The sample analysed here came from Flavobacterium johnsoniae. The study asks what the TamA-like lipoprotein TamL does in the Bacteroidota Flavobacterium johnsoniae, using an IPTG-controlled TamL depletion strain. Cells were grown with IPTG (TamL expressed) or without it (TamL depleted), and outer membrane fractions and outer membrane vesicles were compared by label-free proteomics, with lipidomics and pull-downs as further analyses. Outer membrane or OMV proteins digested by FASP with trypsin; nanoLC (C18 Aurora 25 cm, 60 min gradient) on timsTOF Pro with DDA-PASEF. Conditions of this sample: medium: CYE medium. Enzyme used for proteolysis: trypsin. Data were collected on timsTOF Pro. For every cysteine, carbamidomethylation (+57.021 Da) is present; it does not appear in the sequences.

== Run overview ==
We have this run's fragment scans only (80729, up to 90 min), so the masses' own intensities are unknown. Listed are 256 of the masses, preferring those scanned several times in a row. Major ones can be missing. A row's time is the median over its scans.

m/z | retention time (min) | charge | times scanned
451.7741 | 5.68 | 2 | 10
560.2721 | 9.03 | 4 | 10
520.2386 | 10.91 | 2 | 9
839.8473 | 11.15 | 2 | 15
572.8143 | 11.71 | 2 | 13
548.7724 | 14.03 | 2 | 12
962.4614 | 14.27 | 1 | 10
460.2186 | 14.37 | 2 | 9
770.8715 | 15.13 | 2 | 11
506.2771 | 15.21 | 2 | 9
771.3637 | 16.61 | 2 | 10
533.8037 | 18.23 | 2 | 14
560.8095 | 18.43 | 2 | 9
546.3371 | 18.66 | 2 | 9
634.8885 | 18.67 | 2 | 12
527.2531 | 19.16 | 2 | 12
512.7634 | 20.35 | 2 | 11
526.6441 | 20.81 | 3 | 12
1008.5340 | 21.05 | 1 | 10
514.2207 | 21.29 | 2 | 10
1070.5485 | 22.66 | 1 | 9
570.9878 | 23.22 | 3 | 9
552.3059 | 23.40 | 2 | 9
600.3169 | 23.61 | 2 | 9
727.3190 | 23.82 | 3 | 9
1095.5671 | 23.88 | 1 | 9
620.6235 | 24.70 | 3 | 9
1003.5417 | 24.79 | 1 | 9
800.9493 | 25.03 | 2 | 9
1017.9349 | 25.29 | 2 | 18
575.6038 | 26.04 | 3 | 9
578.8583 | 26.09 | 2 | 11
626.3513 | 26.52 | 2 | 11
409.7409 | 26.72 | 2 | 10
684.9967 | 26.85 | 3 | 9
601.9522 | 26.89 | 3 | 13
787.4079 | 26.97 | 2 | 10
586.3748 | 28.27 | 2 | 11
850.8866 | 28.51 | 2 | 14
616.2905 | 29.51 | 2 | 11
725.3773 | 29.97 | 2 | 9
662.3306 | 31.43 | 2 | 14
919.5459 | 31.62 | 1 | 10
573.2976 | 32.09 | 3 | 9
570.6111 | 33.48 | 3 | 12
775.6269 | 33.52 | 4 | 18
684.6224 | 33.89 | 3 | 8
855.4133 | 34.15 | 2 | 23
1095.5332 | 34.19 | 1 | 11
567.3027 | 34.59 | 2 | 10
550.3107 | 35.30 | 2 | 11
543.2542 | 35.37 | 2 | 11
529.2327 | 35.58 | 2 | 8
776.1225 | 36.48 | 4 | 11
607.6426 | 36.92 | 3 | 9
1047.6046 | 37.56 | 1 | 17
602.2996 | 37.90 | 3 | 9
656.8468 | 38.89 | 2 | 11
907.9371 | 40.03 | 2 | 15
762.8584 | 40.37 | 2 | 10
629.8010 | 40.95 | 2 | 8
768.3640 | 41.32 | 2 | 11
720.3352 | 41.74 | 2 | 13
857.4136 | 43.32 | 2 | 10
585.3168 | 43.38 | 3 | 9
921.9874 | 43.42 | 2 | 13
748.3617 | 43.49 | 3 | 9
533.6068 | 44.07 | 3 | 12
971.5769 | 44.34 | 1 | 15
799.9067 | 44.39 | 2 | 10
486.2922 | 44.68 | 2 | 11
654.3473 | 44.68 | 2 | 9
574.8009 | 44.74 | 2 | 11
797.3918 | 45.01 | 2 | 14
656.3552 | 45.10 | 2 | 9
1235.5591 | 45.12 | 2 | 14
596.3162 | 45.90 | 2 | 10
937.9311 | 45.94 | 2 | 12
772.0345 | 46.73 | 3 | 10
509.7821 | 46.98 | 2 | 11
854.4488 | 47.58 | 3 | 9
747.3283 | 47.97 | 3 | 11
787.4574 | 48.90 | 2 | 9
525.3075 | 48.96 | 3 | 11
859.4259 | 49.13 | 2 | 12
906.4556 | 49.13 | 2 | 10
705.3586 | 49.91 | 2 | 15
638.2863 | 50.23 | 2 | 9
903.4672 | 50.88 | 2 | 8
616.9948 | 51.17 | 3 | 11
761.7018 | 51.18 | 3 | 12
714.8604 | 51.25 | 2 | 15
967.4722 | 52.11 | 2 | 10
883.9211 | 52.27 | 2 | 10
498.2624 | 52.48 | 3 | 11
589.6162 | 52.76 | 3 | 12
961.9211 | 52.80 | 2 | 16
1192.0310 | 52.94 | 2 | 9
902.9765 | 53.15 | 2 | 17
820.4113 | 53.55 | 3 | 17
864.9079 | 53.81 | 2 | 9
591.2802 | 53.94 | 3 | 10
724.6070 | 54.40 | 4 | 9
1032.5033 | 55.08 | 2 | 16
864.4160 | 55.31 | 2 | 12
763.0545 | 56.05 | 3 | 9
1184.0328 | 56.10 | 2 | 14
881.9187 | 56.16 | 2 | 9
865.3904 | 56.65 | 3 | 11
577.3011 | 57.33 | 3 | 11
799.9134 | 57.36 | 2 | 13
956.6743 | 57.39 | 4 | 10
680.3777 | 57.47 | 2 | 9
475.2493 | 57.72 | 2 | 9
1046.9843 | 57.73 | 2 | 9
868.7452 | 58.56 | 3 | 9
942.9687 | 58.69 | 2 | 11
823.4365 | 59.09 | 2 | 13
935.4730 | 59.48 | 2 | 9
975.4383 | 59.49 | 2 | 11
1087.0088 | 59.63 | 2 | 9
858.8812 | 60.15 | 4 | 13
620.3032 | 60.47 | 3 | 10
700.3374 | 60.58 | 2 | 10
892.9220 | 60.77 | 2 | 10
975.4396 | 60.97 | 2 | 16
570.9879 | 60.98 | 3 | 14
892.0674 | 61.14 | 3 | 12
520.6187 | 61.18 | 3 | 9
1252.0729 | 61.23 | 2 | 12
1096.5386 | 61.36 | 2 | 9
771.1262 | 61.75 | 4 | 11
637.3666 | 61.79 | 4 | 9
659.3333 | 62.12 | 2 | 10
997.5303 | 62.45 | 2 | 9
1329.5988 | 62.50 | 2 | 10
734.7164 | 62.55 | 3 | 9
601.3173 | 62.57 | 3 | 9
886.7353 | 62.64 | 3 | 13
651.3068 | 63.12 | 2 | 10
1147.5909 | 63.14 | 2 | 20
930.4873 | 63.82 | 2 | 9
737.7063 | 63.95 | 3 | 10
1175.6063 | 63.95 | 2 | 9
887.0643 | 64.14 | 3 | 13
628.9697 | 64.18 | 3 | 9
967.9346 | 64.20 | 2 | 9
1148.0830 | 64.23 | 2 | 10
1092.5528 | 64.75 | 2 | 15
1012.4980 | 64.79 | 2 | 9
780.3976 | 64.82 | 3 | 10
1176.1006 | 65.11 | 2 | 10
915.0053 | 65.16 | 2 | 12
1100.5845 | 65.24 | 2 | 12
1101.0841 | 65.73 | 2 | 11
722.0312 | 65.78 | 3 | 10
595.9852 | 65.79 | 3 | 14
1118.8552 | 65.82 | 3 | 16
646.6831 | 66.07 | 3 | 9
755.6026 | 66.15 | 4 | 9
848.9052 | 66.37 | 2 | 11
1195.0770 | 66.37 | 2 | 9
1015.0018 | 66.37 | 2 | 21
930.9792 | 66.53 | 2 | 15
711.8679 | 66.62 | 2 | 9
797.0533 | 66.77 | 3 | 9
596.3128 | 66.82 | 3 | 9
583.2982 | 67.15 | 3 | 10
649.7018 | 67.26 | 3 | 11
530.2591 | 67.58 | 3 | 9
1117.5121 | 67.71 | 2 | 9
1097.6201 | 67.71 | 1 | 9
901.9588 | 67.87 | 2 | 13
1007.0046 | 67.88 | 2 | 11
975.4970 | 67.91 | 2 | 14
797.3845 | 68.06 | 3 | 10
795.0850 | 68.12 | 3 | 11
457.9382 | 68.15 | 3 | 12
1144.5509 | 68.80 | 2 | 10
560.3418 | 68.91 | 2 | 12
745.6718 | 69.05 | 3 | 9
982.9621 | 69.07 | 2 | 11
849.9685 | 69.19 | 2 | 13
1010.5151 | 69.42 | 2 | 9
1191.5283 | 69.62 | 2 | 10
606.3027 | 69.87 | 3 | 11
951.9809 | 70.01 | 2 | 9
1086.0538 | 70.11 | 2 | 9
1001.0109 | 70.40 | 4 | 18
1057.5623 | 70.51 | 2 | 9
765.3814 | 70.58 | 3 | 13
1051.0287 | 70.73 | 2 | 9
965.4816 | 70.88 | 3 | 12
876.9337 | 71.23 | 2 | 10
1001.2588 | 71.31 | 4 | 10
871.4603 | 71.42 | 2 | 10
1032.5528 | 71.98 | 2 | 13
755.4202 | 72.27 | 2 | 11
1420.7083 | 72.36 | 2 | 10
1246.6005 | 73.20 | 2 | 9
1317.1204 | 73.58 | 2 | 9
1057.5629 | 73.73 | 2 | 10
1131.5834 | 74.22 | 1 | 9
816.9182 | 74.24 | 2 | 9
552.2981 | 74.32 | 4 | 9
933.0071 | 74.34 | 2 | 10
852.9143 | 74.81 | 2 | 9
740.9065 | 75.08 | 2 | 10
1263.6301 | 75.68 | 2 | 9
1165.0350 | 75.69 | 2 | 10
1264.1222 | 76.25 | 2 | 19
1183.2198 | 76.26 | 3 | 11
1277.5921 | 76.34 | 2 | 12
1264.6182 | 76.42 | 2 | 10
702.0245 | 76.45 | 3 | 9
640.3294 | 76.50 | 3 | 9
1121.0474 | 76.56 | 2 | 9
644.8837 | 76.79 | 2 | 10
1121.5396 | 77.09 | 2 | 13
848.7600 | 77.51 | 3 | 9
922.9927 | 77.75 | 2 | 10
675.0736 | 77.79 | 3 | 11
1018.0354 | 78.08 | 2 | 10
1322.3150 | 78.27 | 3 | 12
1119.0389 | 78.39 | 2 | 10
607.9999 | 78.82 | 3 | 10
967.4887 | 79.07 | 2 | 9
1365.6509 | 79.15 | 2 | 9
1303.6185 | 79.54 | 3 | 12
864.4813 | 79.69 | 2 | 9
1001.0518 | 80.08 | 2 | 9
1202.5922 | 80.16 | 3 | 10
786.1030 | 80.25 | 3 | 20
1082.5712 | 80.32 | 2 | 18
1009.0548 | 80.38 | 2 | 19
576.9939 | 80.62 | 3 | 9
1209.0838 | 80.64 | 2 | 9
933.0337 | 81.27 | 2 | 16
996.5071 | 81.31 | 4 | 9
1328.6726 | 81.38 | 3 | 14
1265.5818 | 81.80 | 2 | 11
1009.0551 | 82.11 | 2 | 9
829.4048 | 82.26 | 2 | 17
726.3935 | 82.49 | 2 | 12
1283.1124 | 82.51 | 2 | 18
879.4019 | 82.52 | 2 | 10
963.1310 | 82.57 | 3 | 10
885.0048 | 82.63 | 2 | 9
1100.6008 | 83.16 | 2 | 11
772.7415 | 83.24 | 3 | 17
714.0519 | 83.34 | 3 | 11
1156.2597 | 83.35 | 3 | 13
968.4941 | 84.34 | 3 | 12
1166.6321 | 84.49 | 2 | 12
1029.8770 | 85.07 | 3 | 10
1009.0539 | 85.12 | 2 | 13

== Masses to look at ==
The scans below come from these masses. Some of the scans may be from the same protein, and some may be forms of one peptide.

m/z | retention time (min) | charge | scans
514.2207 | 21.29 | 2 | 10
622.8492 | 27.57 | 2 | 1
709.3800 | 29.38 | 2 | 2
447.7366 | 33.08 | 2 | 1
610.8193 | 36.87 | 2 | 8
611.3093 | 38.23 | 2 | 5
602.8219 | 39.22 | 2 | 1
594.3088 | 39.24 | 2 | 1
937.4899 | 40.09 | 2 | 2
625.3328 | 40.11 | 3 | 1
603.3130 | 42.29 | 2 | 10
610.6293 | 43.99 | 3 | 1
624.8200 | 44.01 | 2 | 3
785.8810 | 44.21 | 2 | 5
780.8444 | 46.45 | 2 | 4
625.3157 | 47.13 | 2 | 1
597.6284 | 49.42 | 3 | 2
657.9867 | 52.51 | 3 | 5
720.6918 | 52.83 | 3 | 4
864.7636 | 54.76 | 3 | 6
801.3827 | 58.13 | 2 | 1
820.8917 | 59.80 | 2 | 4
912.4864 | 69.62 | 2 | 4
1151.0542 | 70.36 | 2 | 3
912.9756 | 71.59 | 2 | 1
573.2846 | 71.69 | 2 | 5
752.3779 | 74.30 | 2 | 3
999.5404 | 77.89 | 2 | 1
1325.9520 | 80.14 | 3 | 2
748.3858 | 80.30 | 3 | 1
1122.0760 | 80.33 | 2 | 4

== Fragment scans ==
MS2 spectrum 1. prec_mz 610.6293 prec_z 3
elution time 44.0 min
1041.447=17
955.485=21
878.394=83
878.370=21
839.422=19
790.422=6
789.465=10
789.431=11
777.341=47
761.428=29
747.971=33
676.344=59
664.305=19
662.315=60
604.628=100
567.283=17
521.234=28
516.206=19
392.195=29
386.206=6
Match: LRDYAGLYTDGVDESR (fairly high)
From: SusC-like TonB-dependent receptor (Fjoh_3882, A5FD25)
Fragment ions: {"y9^2": 521.234, "p-H2O^3": 604.628, "y6": 662.315, "b6": 676.344, "y7": 777.341, "b7": 789.431, "y8": 878.394, "y9": 1041.447}

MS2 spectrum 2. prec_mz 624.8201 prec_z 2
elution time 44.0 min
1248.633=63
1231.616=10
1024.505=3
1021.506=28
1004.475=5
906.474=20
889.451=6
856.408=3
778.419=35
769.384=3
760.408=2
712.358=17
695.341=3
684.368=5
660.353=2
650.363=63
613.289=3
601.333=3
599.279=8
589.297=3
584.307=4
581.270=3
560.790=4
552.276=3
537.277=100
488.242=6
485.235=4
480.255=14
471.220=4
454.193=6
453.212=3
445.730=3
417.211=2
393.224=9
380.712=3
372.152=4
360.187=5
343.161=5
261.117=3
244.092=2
Match: AGVDQQIGSAFR (high)
From: SusC-like TonB-dependent receptor (Fjoh_3882, A5FD25)
Fragment ions: {"internal DQ": 244.092, "b4": 343.161, "internal DQQ": 372.152, "y7-H2O^2": 380.712, "y3": 393.224, "b5-H2O": 453.212, "b5-NH3": 454.193, "b5": 471.220, "y4": 480.255, "internal DQQI": 485.235, "y5": 537.277, "y10-NH3^2": 552.276, "y10^2": 560.790, "b6-H2O": 581.270, "y11^2": 589.297, "b6": 599.279, "y6": 650.363, "a7": 684.368, "b7-NH3": 695.341, "b7": 712.358, "y7-H2O": 760.408, "b8": 769.384, "y7": 778.419, "b9": 856.408, "y8-NH3": 889.451, "y8": 906.474, "y9-NH3": 1004.475, "y9": 1021.506, "p": 1248.633}

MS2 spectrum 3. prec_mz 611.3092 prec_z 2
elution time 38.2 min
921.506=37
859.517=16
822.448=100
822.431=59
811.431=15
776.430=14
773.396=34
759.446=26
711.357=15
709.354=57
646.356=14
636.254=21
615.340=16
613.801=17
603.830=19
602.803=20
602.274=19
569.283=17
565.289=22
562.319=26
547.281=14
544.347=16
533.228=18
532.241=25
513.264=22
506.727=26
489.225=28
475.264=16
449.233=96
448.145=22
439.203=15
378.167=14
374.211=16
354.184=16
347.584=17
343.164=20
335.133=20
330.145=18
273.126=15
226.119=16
Match: GAN[Deamidated]GVIM[Oxidation]ITSNK (fairly high)
From: SusC-like TonB-dependent receptor (Fjoh_3882, A5FD25)
Fragment ions: {"internal AN[Deamidated]GV": 343.164, "internal IM[Oxidation]I": 374.211, "y4": 449.233, "b6": 513.264, "y10^2": 547.281, "y5": 562.319, "p-NH3^2": 602.803, "y6": 709.354, "b8": 773.396, "y7": 822.431, "y8": 921.506}

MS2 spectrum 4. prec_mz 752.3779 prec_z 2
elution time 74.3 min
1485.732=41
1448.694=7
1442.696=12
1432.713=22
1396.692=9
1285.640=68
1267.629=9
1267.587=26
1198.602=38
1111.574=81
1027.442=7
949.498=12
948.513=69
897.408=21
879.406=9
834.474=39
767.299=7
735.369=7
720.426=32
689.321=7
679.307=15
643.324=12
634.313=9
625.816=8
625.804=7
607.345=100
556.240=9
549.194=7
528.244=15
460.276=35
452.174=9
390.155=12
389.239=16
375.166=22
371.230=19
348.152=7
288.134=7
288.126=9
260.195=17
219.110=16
Match: AFSSYNNIFAELK (high)
From: SusC-like TonB-dependent receptor (Fjoh_3882, A5FD25)
Fragment ions: {"b2": 219.110, "y2": 260.195, "b3-H2O": 288.134, "internal FAE": 348.152, "y3-H2O": 371.230, "b4-H2O": 375.166, "y3": 389.239, "internal SSYN": 452.174, "y4": 460.276, "a5": 528.244, "b5": 556.240, "y5": 607.345, "y11-H2O^2": 634.313, "y11^2": 643.324, "y6": 720.426, "b7-NH3": 767.299, "y7": 834.474, "b8-H2O": 879.406, "b8": 897.408, "y8": 948.513, "b9-NH3": 1027.442, "y9": 1111.574, "y10": 1198.602, "y11-H2O": 1267.629, "y11": 1285.640, "y12": 1432.713}

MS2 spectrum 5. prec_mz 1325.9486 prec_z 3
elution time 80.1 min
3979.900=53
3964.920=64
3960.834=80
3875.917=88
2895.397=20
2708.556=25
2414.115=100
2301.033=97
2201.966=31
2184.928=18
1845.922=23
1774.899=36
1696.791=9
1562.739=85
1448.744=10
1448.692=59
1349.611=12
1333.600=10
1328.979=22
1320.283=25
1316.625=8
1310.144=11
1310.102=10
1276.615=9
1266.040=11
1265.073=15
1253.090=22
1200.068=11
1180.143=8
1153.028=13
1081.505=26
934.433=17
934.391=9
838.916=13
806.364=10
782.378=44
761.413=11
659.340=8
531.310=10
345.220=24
Match: NGITSDAFQFYNLGQSEEEAVINPANQDYTQWGLR (fairly high)
From: SusC-like TonB-dependent receptor (Fjoh_3882, A5FD25)
Fragment ions: {"y3": 345.220, "y4": 531.310, "b8": 806.364, "b9": 934.433, "b10": 1081.505, "y22^2": 1253.090, "p-NH3^3": 1320.283, "y12": 1448.692, "y13": 1562.739, "y15": 1774.899, "y16": 1845.922, "b20-NH3": 2184.928, "b20": 2201.966, "b21": 2301.033, "b22": 2414.115, "y25": 2895.397}

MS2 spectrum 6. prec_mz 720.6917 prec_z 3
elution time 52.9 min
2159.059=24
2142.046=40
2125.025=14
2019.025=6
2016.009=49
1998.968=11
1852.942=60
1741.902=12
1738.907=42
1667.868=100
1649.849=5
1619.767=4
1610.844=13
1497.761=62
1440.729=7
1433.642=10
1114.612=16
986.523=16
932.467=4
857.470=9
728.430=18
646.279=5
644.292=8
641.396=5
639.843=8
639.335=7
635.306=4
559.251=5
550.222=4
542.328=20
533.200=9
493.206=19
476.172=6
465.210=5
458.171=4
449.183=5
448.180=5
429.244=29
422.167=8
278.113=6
Match: GSYNAGLGYYKEESVLPGQK (high)
From: SusC-like TonB-dependent receptor (Fjoh_3882, A5FD25)
Fragment ions: {"internal YN": 278.113, "b4": 422.167, "y4": 429.244, "a5": 465.210, "b5-NH3": 476.172, "b5": 493.206, "b6-NH3": 533.200, "y5": 542.328, "b6": 550.222, "y11^2": 639.335, "y6": 641.396, "b7-NH3": 646.279, "y7": 728.430, "y8": 857.470, "y9": 986.523, "y10": 1114.612, "y12": 1440.729, "y13": 1497.761, "y14": 1610.844, "y15-H2O": 1649.849, "y15": 1667.868, "y16": 1738.907, "y17": 1852.942, "y18-NH3": 1998.968, "y18": 2016.009}

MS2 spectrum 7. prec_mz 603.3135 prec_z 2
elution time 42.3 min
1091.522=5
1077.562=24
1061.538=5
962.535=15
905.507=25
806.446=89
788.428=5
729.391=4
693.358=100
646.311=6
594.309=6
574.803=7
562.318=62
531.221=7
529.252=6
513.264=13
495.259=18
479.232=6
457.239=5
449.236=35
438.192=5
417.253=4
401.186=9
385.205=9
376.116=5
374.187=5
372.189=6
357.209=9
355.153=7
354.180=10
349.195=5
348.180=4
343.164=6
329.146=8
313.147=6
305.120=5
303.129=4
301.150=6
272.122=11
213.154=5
Against scan 3, the neutral mass is about 15.99 Da lighter. Recurring here: scan 3's b6, y4 and y5. Shifted by that mass: scan 3's y6 to 693.358, y7 to 806.446, y8 to 905.507.
Match: GAN[Deamidated]GVIMITSNK (high)
From: SusC-like TonB-dependent receptor (Fjoh_3882, A5FD25)
Fragment ions: {"internal N[Deamidated]GV": 272.122, "internal TSN": 303.129, "internal AN[Deamidated]GV": 343.164, "y4": 449.236, "b6-H2O": 495.259, "b6": 513.264, "y5": 562.318, "y11^2": 574.803, "p-H2O^2": 594.309, "y6": 693.358, "y7-H2O": 788.428, "y7": 806.446, "y8": 905.507, "y9": 962.535, "y10": 1077.562}

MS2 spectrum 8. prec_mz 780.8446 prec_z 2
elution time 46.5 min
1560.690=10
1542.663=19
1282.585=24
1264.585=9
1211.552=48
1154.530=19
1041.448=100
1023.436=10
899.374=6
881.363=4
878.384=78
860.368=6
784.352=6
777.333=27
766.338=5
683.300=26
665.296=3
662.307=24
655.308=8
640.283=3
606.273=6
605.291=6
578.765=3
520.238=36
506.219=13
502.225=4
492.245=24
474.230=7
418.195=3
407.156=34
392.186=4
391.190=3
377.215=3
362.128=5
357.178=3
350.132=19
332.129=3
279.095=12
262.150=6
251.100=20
Relative to scan 1, the neutral mass is about 269.19 Da lighter. Shared peaks include scan 1's y6, y7, y8 and y9. Shifted by that mass: scan 1's b6 to 407.156 (b4 here), b7 to 520.238 (b5 here).
Match: DYAGLYTDGVDESR (high)
From: SusC-like TonB-dependent receptor (Fjoh_3882, A5FD25)
Fragment ions: {"a2": 251.100, "y2": 262.150, "b2": 279.095, "b3": 350.132, "y3": 391.190, "b4": 407.156, "a5": 492.245, "b5-H2O": 502.225, "y4": 506.219, "b5": 520.238, "y5": 605.291, "y11^2": 606.273, "a6": 655.308, "y6": 662.307, "b6-H2O": 665.296, "b6": 683.300, "b7-H2O": 766.338, "y7": 777.333, "b7": 784.352, "y8-H2O": 860.368, "y8": 878.384, "b8-H2O": 881.363, "b8": 899.374, "y9-H2O": 1023.436, "y9": 1041.448, "y10": 1154.530, "y11": 1211.552, "y12-H2O": 1264.585, "y12": 1282.585}

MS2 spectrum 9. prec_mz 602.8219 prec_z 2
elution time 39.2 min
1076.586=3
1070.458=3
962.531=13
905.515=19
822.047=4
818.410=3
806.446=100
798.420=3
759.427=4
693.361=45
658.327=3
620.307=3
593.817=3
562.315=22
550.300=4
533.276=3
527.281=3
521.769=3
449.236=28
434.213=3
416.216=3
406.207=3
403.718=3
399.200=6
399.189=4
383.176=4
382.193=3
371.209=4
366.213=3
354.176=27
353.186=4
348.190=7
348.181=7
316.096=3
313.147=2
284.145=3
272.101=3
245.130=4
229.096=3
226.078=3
Against scan 7, this peptide measures about 0.98 Da lighter. Shared peaks include scan 7's y4, y5, y6, y7, y8 and y9. Moved by the same mass: scan 7's y10 to 1076.586.
Match: GANGVIMITSNK (high)
From: SusC-like TonB-dependent receptor (Fjoh_3882, A5FD25)
Fragment ions: {"b3-NH3": 226.078, "internal IM": 245.130, "y3": 348.190, "b5": 399.200, "internal ITSN": 416.216, "y4": 449.236, "y5": 562.315, "p-H2O^2": 593.817, "y6": 693.361, "y7": 806.446, "y8": 905.515, "y9": 962.531, "y10": 1076.586}

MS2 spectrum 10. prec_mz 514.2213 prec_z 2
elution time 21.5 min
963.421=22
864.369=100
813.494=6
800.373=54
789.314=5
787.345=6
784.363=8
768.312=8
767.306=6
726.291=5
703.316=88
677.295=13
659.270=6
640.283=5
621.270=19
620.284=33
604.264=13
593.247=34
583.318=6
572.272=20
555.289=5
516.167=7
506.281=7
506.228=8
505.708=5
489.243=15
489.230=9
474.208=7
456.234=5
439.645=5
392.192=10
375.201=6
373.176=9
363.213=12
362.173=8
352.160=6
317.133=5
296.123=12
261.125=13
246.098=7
Match: YPM[Oxidation]MNAER (fairly high)
From: SusC-like TonB-dependent receptor (Fjoh_3882, A5FD25)
Fragment ions: {"b2": 261.125, "y3": 375.201, "y4": 489.243, "p-NH3^2": 505.708, "y5": 620.284, "y6": 767.306, "y7-CH4SO": 800.373, "y7": 864.369}

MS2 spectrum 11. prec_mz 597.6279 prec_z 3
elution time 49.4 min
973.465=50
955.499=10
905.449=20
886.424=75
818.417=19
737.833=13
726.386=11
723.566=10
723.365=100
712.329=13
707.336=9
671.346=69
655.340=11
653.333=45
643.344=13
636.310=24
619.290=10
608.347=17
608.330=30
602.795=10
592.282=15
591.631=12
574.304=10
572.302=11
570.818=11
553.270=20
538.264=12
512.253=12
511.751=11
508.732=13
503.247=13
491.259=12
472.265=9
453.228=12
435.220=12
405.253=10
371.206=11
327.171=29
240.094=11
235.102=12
Match: KNQQATFSYN[Deamidated]GFSGIK (fairly high)
From: SusC-like TonB-dependent receptor (Fjoh_3882, A5FD25)
Fragment ions: {"b6-H2O^2": 327.171, "b3": 371.206, "b8^2": 453.228, "b5-NH3": 553.270, "p-H2O^3": 591.631, "b10^2": 592.282, "y6": 608.347, "b6-H2O": 653.333, "b6": 671.346, "y7": 723.365, "b13^2": 737.833, "b7": 818.417, "y8": 886.424, "b8": 905.449, "y9": 973.465}

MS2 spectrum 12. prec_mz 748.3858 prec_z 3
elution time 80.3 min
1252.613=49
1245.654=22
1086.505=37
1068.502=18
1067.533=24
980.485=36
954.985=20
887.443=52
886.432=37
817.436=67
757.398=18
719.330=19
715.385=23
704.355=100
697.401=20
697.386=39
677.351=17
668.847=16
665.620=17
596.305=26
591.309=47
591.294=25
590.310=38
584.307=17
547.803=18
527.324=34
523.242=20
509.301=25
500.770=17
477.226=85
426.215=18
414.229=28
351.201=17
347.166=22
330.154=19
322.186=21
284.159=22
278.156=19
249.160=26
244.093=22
Match: SGGVLISTLYGGASYLNLMNGR (fairly high)
From: SusC-like TonB-dependent receptor (Fjoh_3882, A5FD25)
Fragment ions: {"b5": 414.229, "y4": 477.226, "b6-H2O": 509.301, "b6": 527.324, "y5": 590.310, "b8-H2O": 697.386, "y6": 704.355, "b8": 715.385, "y7": 817.436, "y8": 980.485, "y9": 1067.533, "b14-H2O": 1245.654, "y12": 1252.613}

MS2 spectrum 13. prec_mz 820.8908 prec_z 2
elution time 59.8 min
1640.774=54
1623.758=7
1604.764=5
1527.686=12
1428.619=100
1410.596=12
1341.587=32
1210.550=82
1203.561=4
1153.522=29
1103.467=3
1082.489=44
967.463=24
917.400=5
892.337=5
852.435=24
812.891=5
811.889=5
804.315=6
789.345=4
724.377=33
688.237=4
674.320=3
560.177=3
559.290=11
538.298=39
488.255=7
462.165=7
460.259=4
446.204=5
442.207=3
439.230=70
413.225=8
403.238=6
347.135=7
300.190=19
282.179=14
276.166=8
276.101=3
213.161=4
Match: IVSMGADDQWVYTR (high)
From: SusC-like TonB-dependent receptor (Fjoh_3882, A5FD25)
Fragment ions: {"b2": 213.161, "internal SMG": 276.101, "y2": 276.166, "b3-H2O": 282.179, "b3": 300.190, "internal SMGA": 347.135, "b4-H2O": 413.225, "y3": 439.230, "a5": 460.259, "b5": 488.255, "y4": 538.298, "b6": 559.290, "b7": 674.320, "y5": 724.377, "b8": 789.345, "p-H2O^2": 811.889, "y6": 852.435, "b9": 917.400, "y7": 967.463, "y8": 1082.489, "y9": 1153.522, "y10": 1210.550, "y11": 1341.587, "y12-H2O": 1410.596, "y12": 1428.619, "y13": 1527.686, "p": 1640.774}

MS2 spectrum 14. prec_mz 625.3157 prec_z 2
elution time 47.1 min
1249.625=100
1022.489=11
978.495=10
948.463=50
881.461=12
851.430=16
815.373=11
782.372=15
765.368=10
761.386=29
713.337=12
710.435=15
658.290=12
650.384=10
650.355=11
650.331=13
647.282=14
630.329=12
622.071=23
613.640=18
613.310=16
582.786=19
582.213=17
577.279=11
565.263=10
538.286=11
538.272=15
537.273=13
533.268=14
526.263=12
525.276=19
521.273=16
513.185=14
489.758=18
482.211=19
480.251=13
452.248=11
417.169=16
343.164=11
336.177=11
Against scan 2, the neutral mass is about 0.99 Da heavier. Shared peaks include that scan's y4, y5 and y6. Shifted by that mass: that scan's b7 to 713.337, y9 to 1022.489.
Match: AGVDQ[Deamidated]QIGSAFR (medium) or AGVDQQ[Deamidated]IGSAFR (very low)
Localization is not certain.
From: SusC-like TonB-dependent receptor (Fjoh_3882, A5FD25)
Fragment ions, taking the likeliest candidate: {"y4": 480.251, "y5": 537.273, "y6": 650.355, "b7": 713.337, "y7-NH3": 761.386, "y9": 1022.489}

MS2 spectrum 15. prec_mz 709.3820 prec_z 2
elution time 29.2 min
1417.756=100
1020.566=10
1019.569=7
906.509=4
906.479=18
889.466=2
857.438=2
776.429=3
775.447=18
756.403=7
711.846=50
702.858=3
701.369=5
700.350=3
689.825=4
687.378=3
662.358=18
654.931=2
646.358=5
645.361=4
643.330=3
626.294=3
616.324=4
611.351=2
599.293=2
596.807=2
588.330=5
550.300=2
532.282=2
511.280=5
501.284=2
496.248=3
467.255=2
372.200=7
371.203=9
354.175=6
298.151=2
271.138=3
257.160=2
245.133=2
Relative to scan 9, the neutral mass is about 213.12 Da heavier. Moved by the same mass: scan 9's y4 to 662.358 (y6 here), y5 to 775.447 (y7 here), y6 to 906.479 (y8 here), y7 to 1019.569 (y9 here).
Match: GANGVIMITSNKGR (high)
From: SusC-like TonB-dependent receptor (Fjoh_3882, A5FD25)
Fragment ions: {"internal NGV": 271.138, "y9-H2O^2": 501.284, "y11^2": 588.330, "b7-NH3": 626.294, "b7": 643.330, "y12^2": 645.361, "y6": 662.358, "b8": 756.403, "y7": 775.447, "b9": 857.438, "y8-NH3": 889.466, "y8": 906.479, "y9": 1019.569, "p": 1417.756}

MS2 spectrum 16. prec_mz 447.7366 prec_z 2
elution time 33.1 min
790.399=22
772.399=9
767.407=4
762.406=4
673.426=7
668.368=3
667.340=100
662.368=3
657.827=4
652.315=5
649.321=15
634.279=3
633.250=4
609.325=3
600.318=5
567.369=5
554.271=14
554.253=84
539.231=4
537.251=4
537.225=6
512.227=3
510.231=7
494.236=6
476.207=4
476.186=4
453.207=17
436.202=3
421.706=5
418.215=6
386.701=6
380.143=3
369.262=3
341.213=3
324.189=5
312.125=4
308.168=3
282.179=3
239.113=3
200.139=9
Match: NLLTYDR (fairly high)
From: SusC-like TonB-dependent receptor (Fjoh_3882, A5FD25)
Fragment ions: {"a2": 200.139, "b3-NH3": 324.189, "b3": 341.213, "internal TYD": 380.143, "y3": 453.207, "y4-NH3": 537.225, "y4": 554.253, "y5-H2O": 649.321, "y5": 667.340, "y6-H2O": 762.406}

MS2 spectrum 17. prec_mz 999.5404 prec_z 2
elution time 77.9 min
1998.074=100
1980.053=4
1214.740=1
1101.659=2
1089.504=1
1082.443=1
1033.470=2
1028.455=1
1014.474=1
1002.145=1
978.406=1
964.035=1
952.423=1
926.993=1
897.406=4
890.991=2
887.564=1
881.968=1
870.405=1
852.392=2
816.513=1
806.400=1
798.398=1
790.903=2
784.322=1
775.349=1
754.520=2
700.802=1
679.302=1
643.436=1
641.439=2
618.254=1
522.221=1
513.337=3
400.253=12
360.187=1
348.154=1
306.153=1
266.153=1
Relative to scan 4, the neutral mass is about 494.33 Da heavier. The peaks in common include scan 4's b8. Shifted by that mass: scan 4's y2 to 754.520 (y7 here), y5 to 1101.659 (y10 here), y6 to 1214.740 (y11 here).
Match: AFSSYNNIFAELKIPGVK (fairly high)
From: SusC-like TonB-dependent receptor (Fjoh_3882, A5FD25)
Fragment ions: {"y4": 400.253, "y5": 513.337, "y6": 641.439, "y7": 754.520, "b7": 784.322, "b14-H2O^2": 790.903, "y16-NH3^2": 881.968, "b8": 897.406, "y10": 1101.659, "y11": 1214.740}

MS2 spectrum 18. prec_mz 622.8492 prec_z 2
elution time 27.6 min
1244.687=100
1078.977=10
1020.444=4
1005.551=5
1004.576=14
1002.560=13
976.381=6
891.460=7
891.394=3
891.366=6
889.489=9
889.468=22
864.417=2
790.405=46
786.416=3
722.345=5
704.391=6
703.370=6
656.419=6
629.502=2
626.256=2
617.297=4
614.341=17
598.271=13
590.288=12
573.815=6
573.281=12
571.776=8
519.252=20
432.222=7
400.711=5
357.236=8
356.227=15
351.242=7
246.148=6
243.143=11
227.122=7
Match: NKLVSLASGAER (high)
From: SusC-like TonB-dependent receptor (Fjoh_3882, A5FD25)
Fragment ions: {"b2": 243.143, "b3": 356.227, "y4": 432.222, "y5": 519.252, "y6": 590.288, "p-NH3^2": 614.341, "y7": 703.370, "y8": 790.405, "y9": 889.468, "y10": 1002.560, "p": 1244.687}

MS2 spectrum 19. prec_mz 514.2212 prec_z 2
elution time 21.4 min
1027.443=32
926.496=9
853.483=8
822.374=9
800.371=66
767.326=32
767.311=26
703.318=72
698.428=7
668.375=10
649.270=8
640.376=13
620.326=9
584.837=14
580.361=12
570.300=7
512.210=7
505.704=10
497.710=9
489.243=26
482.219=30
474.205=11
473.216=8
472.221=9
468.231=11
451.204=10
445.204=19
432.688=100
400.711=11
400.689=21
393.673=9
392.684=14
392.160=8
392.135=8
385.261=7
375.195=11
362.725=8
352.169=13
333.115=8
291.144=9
Match: YPMM[Oxidation]NAER (medium) or YPM[Oxidation]MNAER (very low)
Localization is not certain.
From: SusC-like TonB-dependent receptor (Fjoh_3882, A5FD25)
Fragment ions, taking the likeliest candidate: {"y3": 375.195, "b3": 392.160, "y7-CH4SO^2": 400.689, "y7^2": 432.688, "p-CH4SO^2": 482.219, "p-NH3^2": 505.704, "y6-CH4SO": 703.318, "y6": 767.311}

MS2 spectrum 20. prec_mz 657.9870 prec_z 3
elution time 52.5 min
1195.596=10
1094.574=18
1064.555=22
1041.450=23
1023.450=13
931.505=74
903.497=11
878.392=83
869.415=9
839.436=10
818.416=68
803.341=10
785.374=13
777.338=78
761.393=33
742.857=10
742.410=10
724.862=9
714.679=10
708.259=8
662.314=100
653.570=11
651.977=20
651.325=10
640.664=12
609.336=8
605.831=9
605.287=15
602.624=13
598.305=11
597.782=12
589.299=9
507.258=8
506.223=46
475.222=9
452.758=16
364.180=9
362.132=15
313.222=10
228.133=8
Against scan 1, this peptide measures about 142.07 Da heavier. Recurring here: scan 1's y6, y7, y8 and y9. Moved by the same mass: that scan's b6 to 818.416 (b8 here), b7 to 931.505 (b9 here).
Match: AALRDYAGLYTDGVDESR (fairly high)
From: SusC-like TonB-dependent receptor (Fjoh_3882, A5FD25)
Fragment ions: {"y4": 506.223, "b11-H2O^2": 589.299, "b11^2": 598.305, "y5": 605.287, "p-H2O^3": 651.977, "y6": 662.314, "b14-H2O^2": 724.862, "b7": 761.393, "y7": 777.338, "b8": 818.416, "y8": 878.392, "b9": 931.505, "y9-H2O": 1023.450, "y9": 1041.450, "b10": 1094.574, "b11": 1195.596}

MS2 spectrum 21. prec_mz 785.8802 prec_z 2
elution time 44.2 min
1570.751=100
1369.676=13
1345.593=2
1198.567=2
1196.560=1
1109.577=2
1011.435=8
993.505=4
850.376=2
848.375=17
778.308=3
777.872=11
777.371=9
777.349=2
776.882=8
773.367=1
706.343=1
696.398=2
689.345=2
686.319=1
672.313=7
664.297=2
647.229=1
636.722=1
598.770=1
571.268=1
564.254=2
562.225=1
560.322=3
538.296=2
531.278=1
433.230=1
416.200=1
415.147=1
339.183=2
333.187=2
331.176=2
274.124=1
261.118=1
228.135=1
Match: QVFGKYPMMNAER (fairly high)
From: SusC-like TonB-dependent receptor (Fjoh_3882, A5FD25)
Fragment ions: {"b2": 228.135, "b5": 560.322, "y11^2": 672.313, "p-H2O^2": 776.882, "p-NH3^2": 777.371, "p-NH3^2 13C": 777.872, "y7": 848.375, "y8": 1011.435, "b10": 1196.560, "p": 1570.751}

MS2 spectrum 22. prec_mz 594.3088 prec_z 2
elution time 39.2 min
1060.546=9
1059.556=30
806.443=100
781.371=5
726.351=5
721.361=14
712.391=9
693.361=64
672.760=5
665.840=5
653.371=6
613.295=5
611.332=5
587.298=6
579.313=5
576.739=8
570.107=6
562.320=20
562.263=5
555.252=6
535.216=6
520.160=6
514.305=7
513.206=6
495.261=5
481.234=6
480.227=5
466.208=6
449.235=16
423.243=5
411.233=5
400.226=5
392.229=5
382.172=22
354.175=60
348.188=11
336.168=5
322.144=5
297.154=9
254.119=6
Relative to scan 9, the neutral mass is about 17.03 Da lighter. The peaks in common include scan 9's y3, y4, y5, y6 and y7. Shifted by that mass: that scan's b5 to 382.172, y10 to 1059.556.
Match: GAN[Ammonia-loss]GVIMITSNK (medium)
From: SusC-like TonB-dependent receptor (Fjoh_3882, A5FD25), if the peptide is right
Fragment ions: {"y3": 348.188, "a5": 354.175, "b5": 382.172, "y4": 449.235, "b6": 495.261, "y5": 562.320, "y6": 693.361, "y7": 806.443, "y10": 1059.556}

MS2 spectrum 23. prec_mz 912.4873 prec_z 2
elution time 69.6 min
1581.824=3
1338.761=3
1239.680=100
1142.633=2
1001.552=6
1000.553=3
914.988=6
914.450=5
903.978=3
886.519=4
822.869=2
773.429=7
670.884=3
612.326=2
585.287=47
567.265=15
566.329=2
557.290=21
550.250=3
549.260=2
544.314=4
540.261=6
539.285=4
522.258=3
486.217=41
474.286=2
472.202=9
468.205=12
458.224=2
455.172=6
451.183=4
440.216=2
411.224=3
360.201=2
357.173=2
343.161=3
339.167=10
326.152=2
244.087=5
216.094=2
Match: ELNEVPAANITQALQGR (high)
From: SusC-like TonB-dependent receptor (Fjoh_3882, A5FD25)
Fragment ions: {"b3-H2O": 339.167, "internal NEV": 343.161, "b3": 357.173, "y3": 360.201, "internal NEVP": 440.216, "a4": 458.224, "b4-H2O": 468.205, "b4": 486.217, "y5": 544.314, "a5": 557.290, "b5": 585.287, "y7": 773.429, "y8": 886.519, "p-NH3^2": 903.978, "y9": 1000.553, "y11": 1142.633, "y12": 1239.680, "y13": 1338.761, "y15": 1581.824}

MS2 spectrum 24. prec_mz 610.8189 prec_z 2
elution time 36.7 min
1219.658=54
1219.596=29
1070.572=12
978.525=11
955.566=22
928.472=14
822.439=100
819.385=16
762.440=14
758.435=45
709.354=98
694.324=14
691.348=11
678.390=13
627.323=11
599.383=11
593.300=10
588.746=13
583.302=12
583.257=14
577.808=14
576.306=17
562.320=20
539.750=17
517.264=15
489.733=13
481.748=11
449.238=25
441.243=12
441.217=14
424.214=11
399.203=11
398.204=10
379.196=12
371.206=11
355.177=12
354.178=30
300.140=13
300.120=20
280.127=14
Relative to scan 3, this peptide measures about 0.98 Da lighter. Shared peaks include that scan's y4, y5, y6 and y7.
Match: GANGVIM[Oxidation]ITSNK (fairly high)
From: SusC-like TonB-dependent receptor (Fjoh_3882, A5FD25)
Fragment ions: {"y6^2": 355.177, "a5": 371.206, "b5": 399.203, "y4": 449.238, "y5": 562.320, "y6-H2O": 691.348, "y6": 709.354, "y7": 822.439, "y9": 978.525}

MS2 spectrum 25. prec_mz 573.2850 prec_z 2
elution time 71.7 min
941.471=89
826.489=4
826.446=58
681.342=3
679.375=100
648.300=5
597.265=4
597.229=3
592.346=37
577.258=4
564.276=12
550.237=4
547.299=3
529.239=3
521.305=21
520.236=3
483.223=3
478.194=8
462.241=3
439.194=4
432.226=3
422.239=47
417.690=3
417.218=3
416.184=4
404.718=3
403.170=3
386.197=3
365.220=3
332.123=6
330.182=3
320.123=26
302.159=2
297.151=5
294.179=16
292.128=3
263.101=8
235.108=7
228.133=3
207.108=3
Match: GFDFSAVGAFK (high)
From: SusC-like TonB-dependent receptor (Fjoh_3882, A5FD25)
Fragment ions: {"internal AVG": 228.133, "internal FS": 235.108, "internal FD": 263.101, "a3": 292.128, "y2": 294.179, "b3": 320.123, "y3": 365.220, "y8-H2O^2": 404.718, "y4": 422.239, "y9-H2O^2": 462.241, "y5": 521.305, "p-H2O^2": 564.276, "y6": 592.346, "y7": 679.375, "y8": 826.446, "y9": 941.471}

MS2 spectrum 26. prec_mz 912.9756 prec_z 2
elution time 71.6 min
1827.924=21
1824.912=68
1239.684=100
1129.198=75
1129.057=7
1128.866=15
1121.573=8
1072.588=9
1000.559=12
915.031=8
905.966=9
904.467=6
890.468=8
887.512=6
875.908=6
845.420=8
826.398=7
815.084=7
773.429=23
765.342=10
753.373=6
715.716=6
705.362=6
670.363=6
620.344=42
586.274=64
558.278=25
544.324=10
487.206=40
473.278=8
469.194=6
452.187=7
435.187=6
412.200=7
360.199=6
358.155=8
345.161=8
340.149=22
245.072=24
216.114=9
Relative to scan 23, the neutral mass is about 0.98 Da heavier. Shared peaks include that scan's y3, y5, y7, y9 and y12. Shifted by that mass: that scan's b3 to 358.155, b4 to 487.206, b5 to 586.274.
Match: ELN[Deamidated]EVPAANITQALQGR (fairly high)
From: SusC-like TonB-dependent receptor (Fjoh_3882, A5FD25)
Fragment ions: {"b3-H2O": 340.149, "b3": 358.155, "y3": 360.199, "b4-H2O": 469.194, "y4": 473.278, "b4": 487.206, "y5": 544.324, "a5": 558.278, "b5": 586.274, "y12^2": 620.344, "y7": 773.429, "p-NH3^2": 904.467, "y9": 1000.559, "y12": 1239.684}

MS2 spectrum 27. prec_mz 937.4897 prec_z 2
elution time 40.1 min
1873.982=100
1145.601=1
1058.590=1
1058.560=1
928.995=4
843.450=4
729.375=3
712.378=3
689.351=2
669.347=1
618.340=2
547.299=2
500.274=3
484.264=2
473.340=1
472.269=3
Match: GVELTQTSSKPGAAMQIR (fairly high)
From: SusC-like TonB-dependent receptor (Fjoh_3882, A5FD25)
Fragment ions: {"b5": 500.274, "y4": 547.299, "y5": 618.340, "b7": 729.375, "y8": 843.450, "p-NH3^2": 928.995, "y10": 1058.590, "y11": 1145.601, "p": 1873.982}

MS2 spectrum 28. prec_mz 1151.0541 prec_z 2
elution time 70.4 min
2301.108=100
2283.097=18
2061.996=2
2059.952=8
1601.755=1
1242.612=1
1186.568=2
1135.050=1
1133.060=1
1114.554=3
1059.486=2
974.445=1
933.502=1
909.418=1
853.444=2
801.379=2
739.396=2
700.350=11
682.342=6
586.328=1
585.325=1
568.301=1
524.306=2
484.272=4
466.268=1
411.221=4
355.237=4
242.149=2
Match: QIIETDPDFQGGFNTNLTYK (high)
From: SusC-like TonB-dependent receptor (Fjoh_3882, A5FD25)
Fragment ions: {"b2": 242.149, "b3": 355.237, "y3": 411.221, "b4-H2O": 466.268, "b4": 484.272, "y4": 524.306, "b5-NH3": 568.301, "b5": 585.325, "b6-H2O": 682.342, "b6": 700.350, "y6": 739.396, "y14^2": 801.379, "y7": 853.444, "y16^2": 909.418, "b9": 1059.486, "y10": 1114.554, "y11": 1242.612, "y14": 1601.755, "y18": 2059.952, "p": 2301.108}

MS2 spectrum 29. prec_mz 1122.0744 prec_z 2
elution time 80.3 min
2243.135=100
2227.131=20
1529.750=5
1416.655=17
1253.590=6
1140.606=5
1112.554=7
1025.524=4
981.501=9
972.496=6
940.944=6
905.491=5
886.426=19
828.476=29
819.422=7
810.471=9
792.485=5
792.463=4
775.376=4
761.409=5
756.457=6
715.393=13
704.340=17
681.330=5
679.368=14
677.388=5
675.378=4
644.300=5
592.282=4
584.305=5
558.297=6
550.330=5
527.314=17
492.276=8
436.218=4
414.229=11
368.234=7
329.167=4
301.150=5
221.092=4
Same neutral mass as scan 12, at another charge and at about the same time. Shared peaks include scan 12's b5, b6, b8 and y6.
Match: SGGVLISTLYGGASYLNLMNGR (fairly high)
From: SusC-like TonB-dependent receptor (Fjoh_3882, A5FD25)
Fragment ions: {"b4": 301.150, "b5": 414.229, "b6": 527.314, "y6": 704.340, "b8": 715.393, "b9-H2O": 810.471, "b9": 828.476, "p": 2243.135}

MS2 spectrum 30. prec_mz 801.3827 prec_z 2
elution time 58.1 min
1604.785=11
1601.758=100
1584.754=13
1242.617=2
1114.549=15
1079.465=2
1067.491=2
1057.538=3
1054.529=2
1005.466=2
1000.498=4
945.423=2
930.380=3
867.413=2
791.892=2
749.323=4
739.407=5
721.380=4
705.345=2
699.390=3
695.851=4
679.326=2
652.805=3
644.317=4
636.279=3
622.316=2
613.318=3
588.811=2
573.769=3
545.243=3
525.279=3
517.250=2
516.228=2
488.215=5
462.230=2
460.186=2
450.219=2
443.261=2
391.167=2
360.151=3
Compared with scan 28, the neutral mass is about 699.34 Da lighter. The peaks in common include scan 28's y6, y10 and y11. Shifted by that mass: that scan's b9 to 360.151 (b3 here).
Match: PDFQGGFNTNLTYK (fairly high)
From: SusC-like TonB-dependent receptor (Fjoh_3882, A5FD25)
Fragment ions: {"b3": 360.151, "b4": 488.215, "b5": 545.243, "y6-H2O": 721.380, "y6": 739.407, "b7": 749.323, "y8": 1000.498, "y9": 1057.538, "y10": 1114.549, "y11": 1242.617, "p": 1601.758}

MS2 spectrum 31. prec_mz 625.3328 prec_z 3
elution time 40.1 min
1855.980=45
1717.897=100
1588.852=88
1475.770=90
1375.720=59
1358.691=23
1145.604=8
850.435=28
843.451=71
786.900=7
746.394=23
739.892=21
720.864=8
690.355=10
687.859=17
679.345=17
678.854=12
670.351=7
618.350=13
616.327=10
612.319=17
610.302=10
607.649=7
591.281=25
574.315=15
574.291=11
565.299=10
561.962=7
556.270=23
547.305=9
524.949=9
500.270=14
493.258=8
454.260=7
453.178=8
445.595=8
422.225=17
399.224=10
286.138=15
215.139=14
The same neutral mass as scan 27, at another charge and at about the same time. The peaks in common include that scan's b5, y4, y5, y8 and y11.
Match: GVELTQTSSKPGAAMQIR (high)
From: SusC-like TonB-dependent receptor (Fjoh_3882, A5FD25)
Fragment ions: {"internal LT": 215.139, "b3": 286.138, "b4": 399.224, "y8^2": 422.225, "b5": 500.270, "y4": 547.305, "y5": 618.350, "y13-H2O^2": 678.854, "y13-NH3^2": 679.345, "y13^2": 687.859, "b15-H2O^2": 720.864, "y7": 746.394, "y8": 843.451, "b17^2": 850.435, "y11": 1145.604, "y14": 1475.770, "y15": 1588.852, "y16": 1717.897}

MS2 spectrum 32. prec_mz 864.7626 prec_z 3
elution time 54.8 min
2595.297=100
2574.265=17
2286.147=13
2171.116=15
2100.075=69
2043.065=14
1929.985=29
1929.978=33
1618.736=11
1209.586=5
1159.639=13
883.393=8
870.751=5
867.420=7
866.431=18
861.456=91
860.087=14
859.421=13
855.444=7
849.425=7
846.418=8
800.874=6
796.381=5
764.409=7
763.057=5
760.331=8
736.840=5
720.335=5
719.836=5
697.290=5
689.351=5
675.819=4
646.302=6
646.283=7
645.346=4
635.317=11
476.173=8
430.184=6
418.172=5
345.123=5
Against scan 6, this peptide measures about 432.21 Da heavier. Shifted by that mass, divided by the ion's charge: that scan's y4 to 861.456 (y7 here), y11^2 to 855.444 (y14^2 here), y13 to 1929.978 (y16 here), y14 to 2043.065 (y17 here), y15 to 2100.075 (y18 here).
Match: GSYNAGLGYYKEESVLPGQKFER (high)
From: SusC-like TonB-dependent receptor (Fjoh_3882, A5FD25)
Fragment ions: {"b5-NH3": 476.173, "y11^2": 645.346, "b7-NH3": 646.283, "b8": 720.335, "b14^2": 760.331, "y6": 764.409, "b15-H2O^2": 800.874, "y14^2": 855.444, "y7": 861.456, "b16^2": 866.431, "b9": 883.393, "b22^2": 1209.586, "b15": 1618.736, "y16": 1929.978, "y17": 2043.065, "y18": 2100.075, "y19": 2171.116}

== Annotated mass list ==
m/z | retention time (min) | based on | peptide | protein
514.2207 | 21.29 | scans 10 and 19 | YPM[Oxidation]MNAER | SusC-like TonB-dependent receptor (A5FD25)
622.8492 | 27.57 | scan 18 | NKLVSLASGAER | SusC-like TonB-dependent receptor (A5FD25)
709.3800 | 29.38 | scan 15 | GANGVIMITSNKGR | SusC-like TonB-dependent receptor (A5FD25)
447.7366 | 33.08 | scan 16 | NLLTYDR | SusC-like TonB-dependent receptor (A5FD25)
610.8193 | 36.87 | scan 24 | GANGVIM[Oxidation]ITSNK | SusC-like TonB-dependent receptor (A5FD25)
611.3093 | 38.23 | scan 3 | GAN[Deamidated]GVIM[Oxidation]ITSNK | SusC-like TonB-dependent receptor (A5FD25)
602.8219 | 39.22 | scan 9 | GANGVIMITSNK | SusC-like TonB-dependent receptor (A5FD25)
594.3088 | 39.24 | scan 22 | GAN[Ammonia-loss]GVIMITSNK (uncertain) | SusC-like TonB-dependent receptor (A5FD25), if the peptide is right
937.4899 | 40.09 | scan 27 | GVELTQTSSKPGAAMQIR | SusC-like TonB-dependent receptor (A5FD25)
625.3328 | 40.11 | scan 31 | GVELTQTSSKPGAAMQIR | SusC-like TonB-dependent receptor (A5FD25)
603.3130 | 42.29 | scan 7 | GAN[Deamidated]GVIMITSNK | SusC-like TonB-dependent receptor (A5FD25)
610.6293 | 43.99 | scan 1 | LRDYAGLYTDGVDESR | SusC-like TonB-dependent receptor (A5FD25)
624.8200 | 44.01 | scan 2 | AGVDQQIGSAFR | SusC-like TonB-dependent receptor (A5FD25)
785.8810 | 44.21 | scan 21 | QVFGKYPMMNAER | SusC-like TonB-dependent receptor (A5FD25)
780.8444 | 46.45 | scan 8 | DYAGLYTDGVDESR | SusC-like TonB-dependent receptor (A5FD25)
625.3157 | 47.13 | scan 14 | AGVDQ[Deamidated]QIGSAFR (site uncertain) | SusC-like TonB-dependent receptor (A5FD25)
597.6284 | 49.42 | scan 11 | KNQQATFSYN[Deamidated]GFSGIK | SusC-like TonB-dependent receptor (A5FD25)
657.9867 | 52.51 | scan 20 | AALRDYAGLYTDGVDESR | SusC-like TonB-dependent receptor (A5FD25)
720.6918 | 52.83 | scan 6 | GSYNAGLGYYKEESVLPGQK | SusC-like TonB-dependent receptor (A5FD25)
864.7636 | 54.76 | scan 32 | GSYNAGLGYYKEESVLPGQKFER | SusC-like TonB-dependent receptor (A5FD25)
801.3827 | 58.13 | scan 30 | PDFQGGFNTNLTYK | SusC-like TonB-dependent receptor (A5FD25)
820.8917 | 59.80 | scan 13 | IVSMGADDQWVYTR | SusC-like TonB-dependent receptor (A5FD25)
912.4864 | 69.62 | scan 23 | ELNEVPAANITQALQGR | SusC-like TonB-dependent receptor (A5FD25)
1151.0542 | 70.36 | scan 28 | QIIETDPDFQGGFNTNLTYK | SusC-like TonB-dependent receptor (A5FD25)
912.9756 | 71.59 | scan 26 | ELN[Deamidated]EVPAANITQALQGR | SusC-like TonB-dependent receptor (A5FD25)
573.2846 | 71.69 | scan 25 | GFDFSAVGAFK | SusC-like TonB-dependent receptor (A5FD25)
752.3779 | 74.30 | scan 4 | AFSSYNNIFAELK | SusC-like TonB-dependent receptor (A5FD25)
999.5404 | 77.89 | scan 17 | AFSSYNNIFAELKIPGVK | SusC-like TonB-dependent receptor (A5FD25)
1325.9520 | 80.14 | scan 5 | NGITSDAFQFYNLGQSEEEAVINPANQDYTQWGLR | SusC-like TonB-dependent receptor (A5FD25)
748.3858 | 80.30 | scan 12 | SGGVLISTLYGGASYLNLMNGR | SusC-like TonB-dependent receptor (A5FD25)
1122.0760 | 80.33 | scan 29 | SGGVLISTLYGGASYLNLMNGR | SusC-like TonB-dependent receptor (A5FD25)

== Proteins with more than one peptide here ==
- Scans 1, 2, 3, 4, 5, 6, 7, 8, 9, 10, 11, 12, 13, 14, 15, 16, 17, 18, 19, 20, 21, 23, 24, 25, 26, 27, 28, 29, 30, 31 and 32: 23 peptides of SusC-like TonB-dependent receptor (Fjoh_3882, A5FD25). These scans cover residues 136-152, 155-172, 225-267, 269-286, 316-338, 343-354, 395-408, 424-441, 491-497, 526-560, 760-771 and 846-898 of its 1030 residues. Scan 22 may belong here too.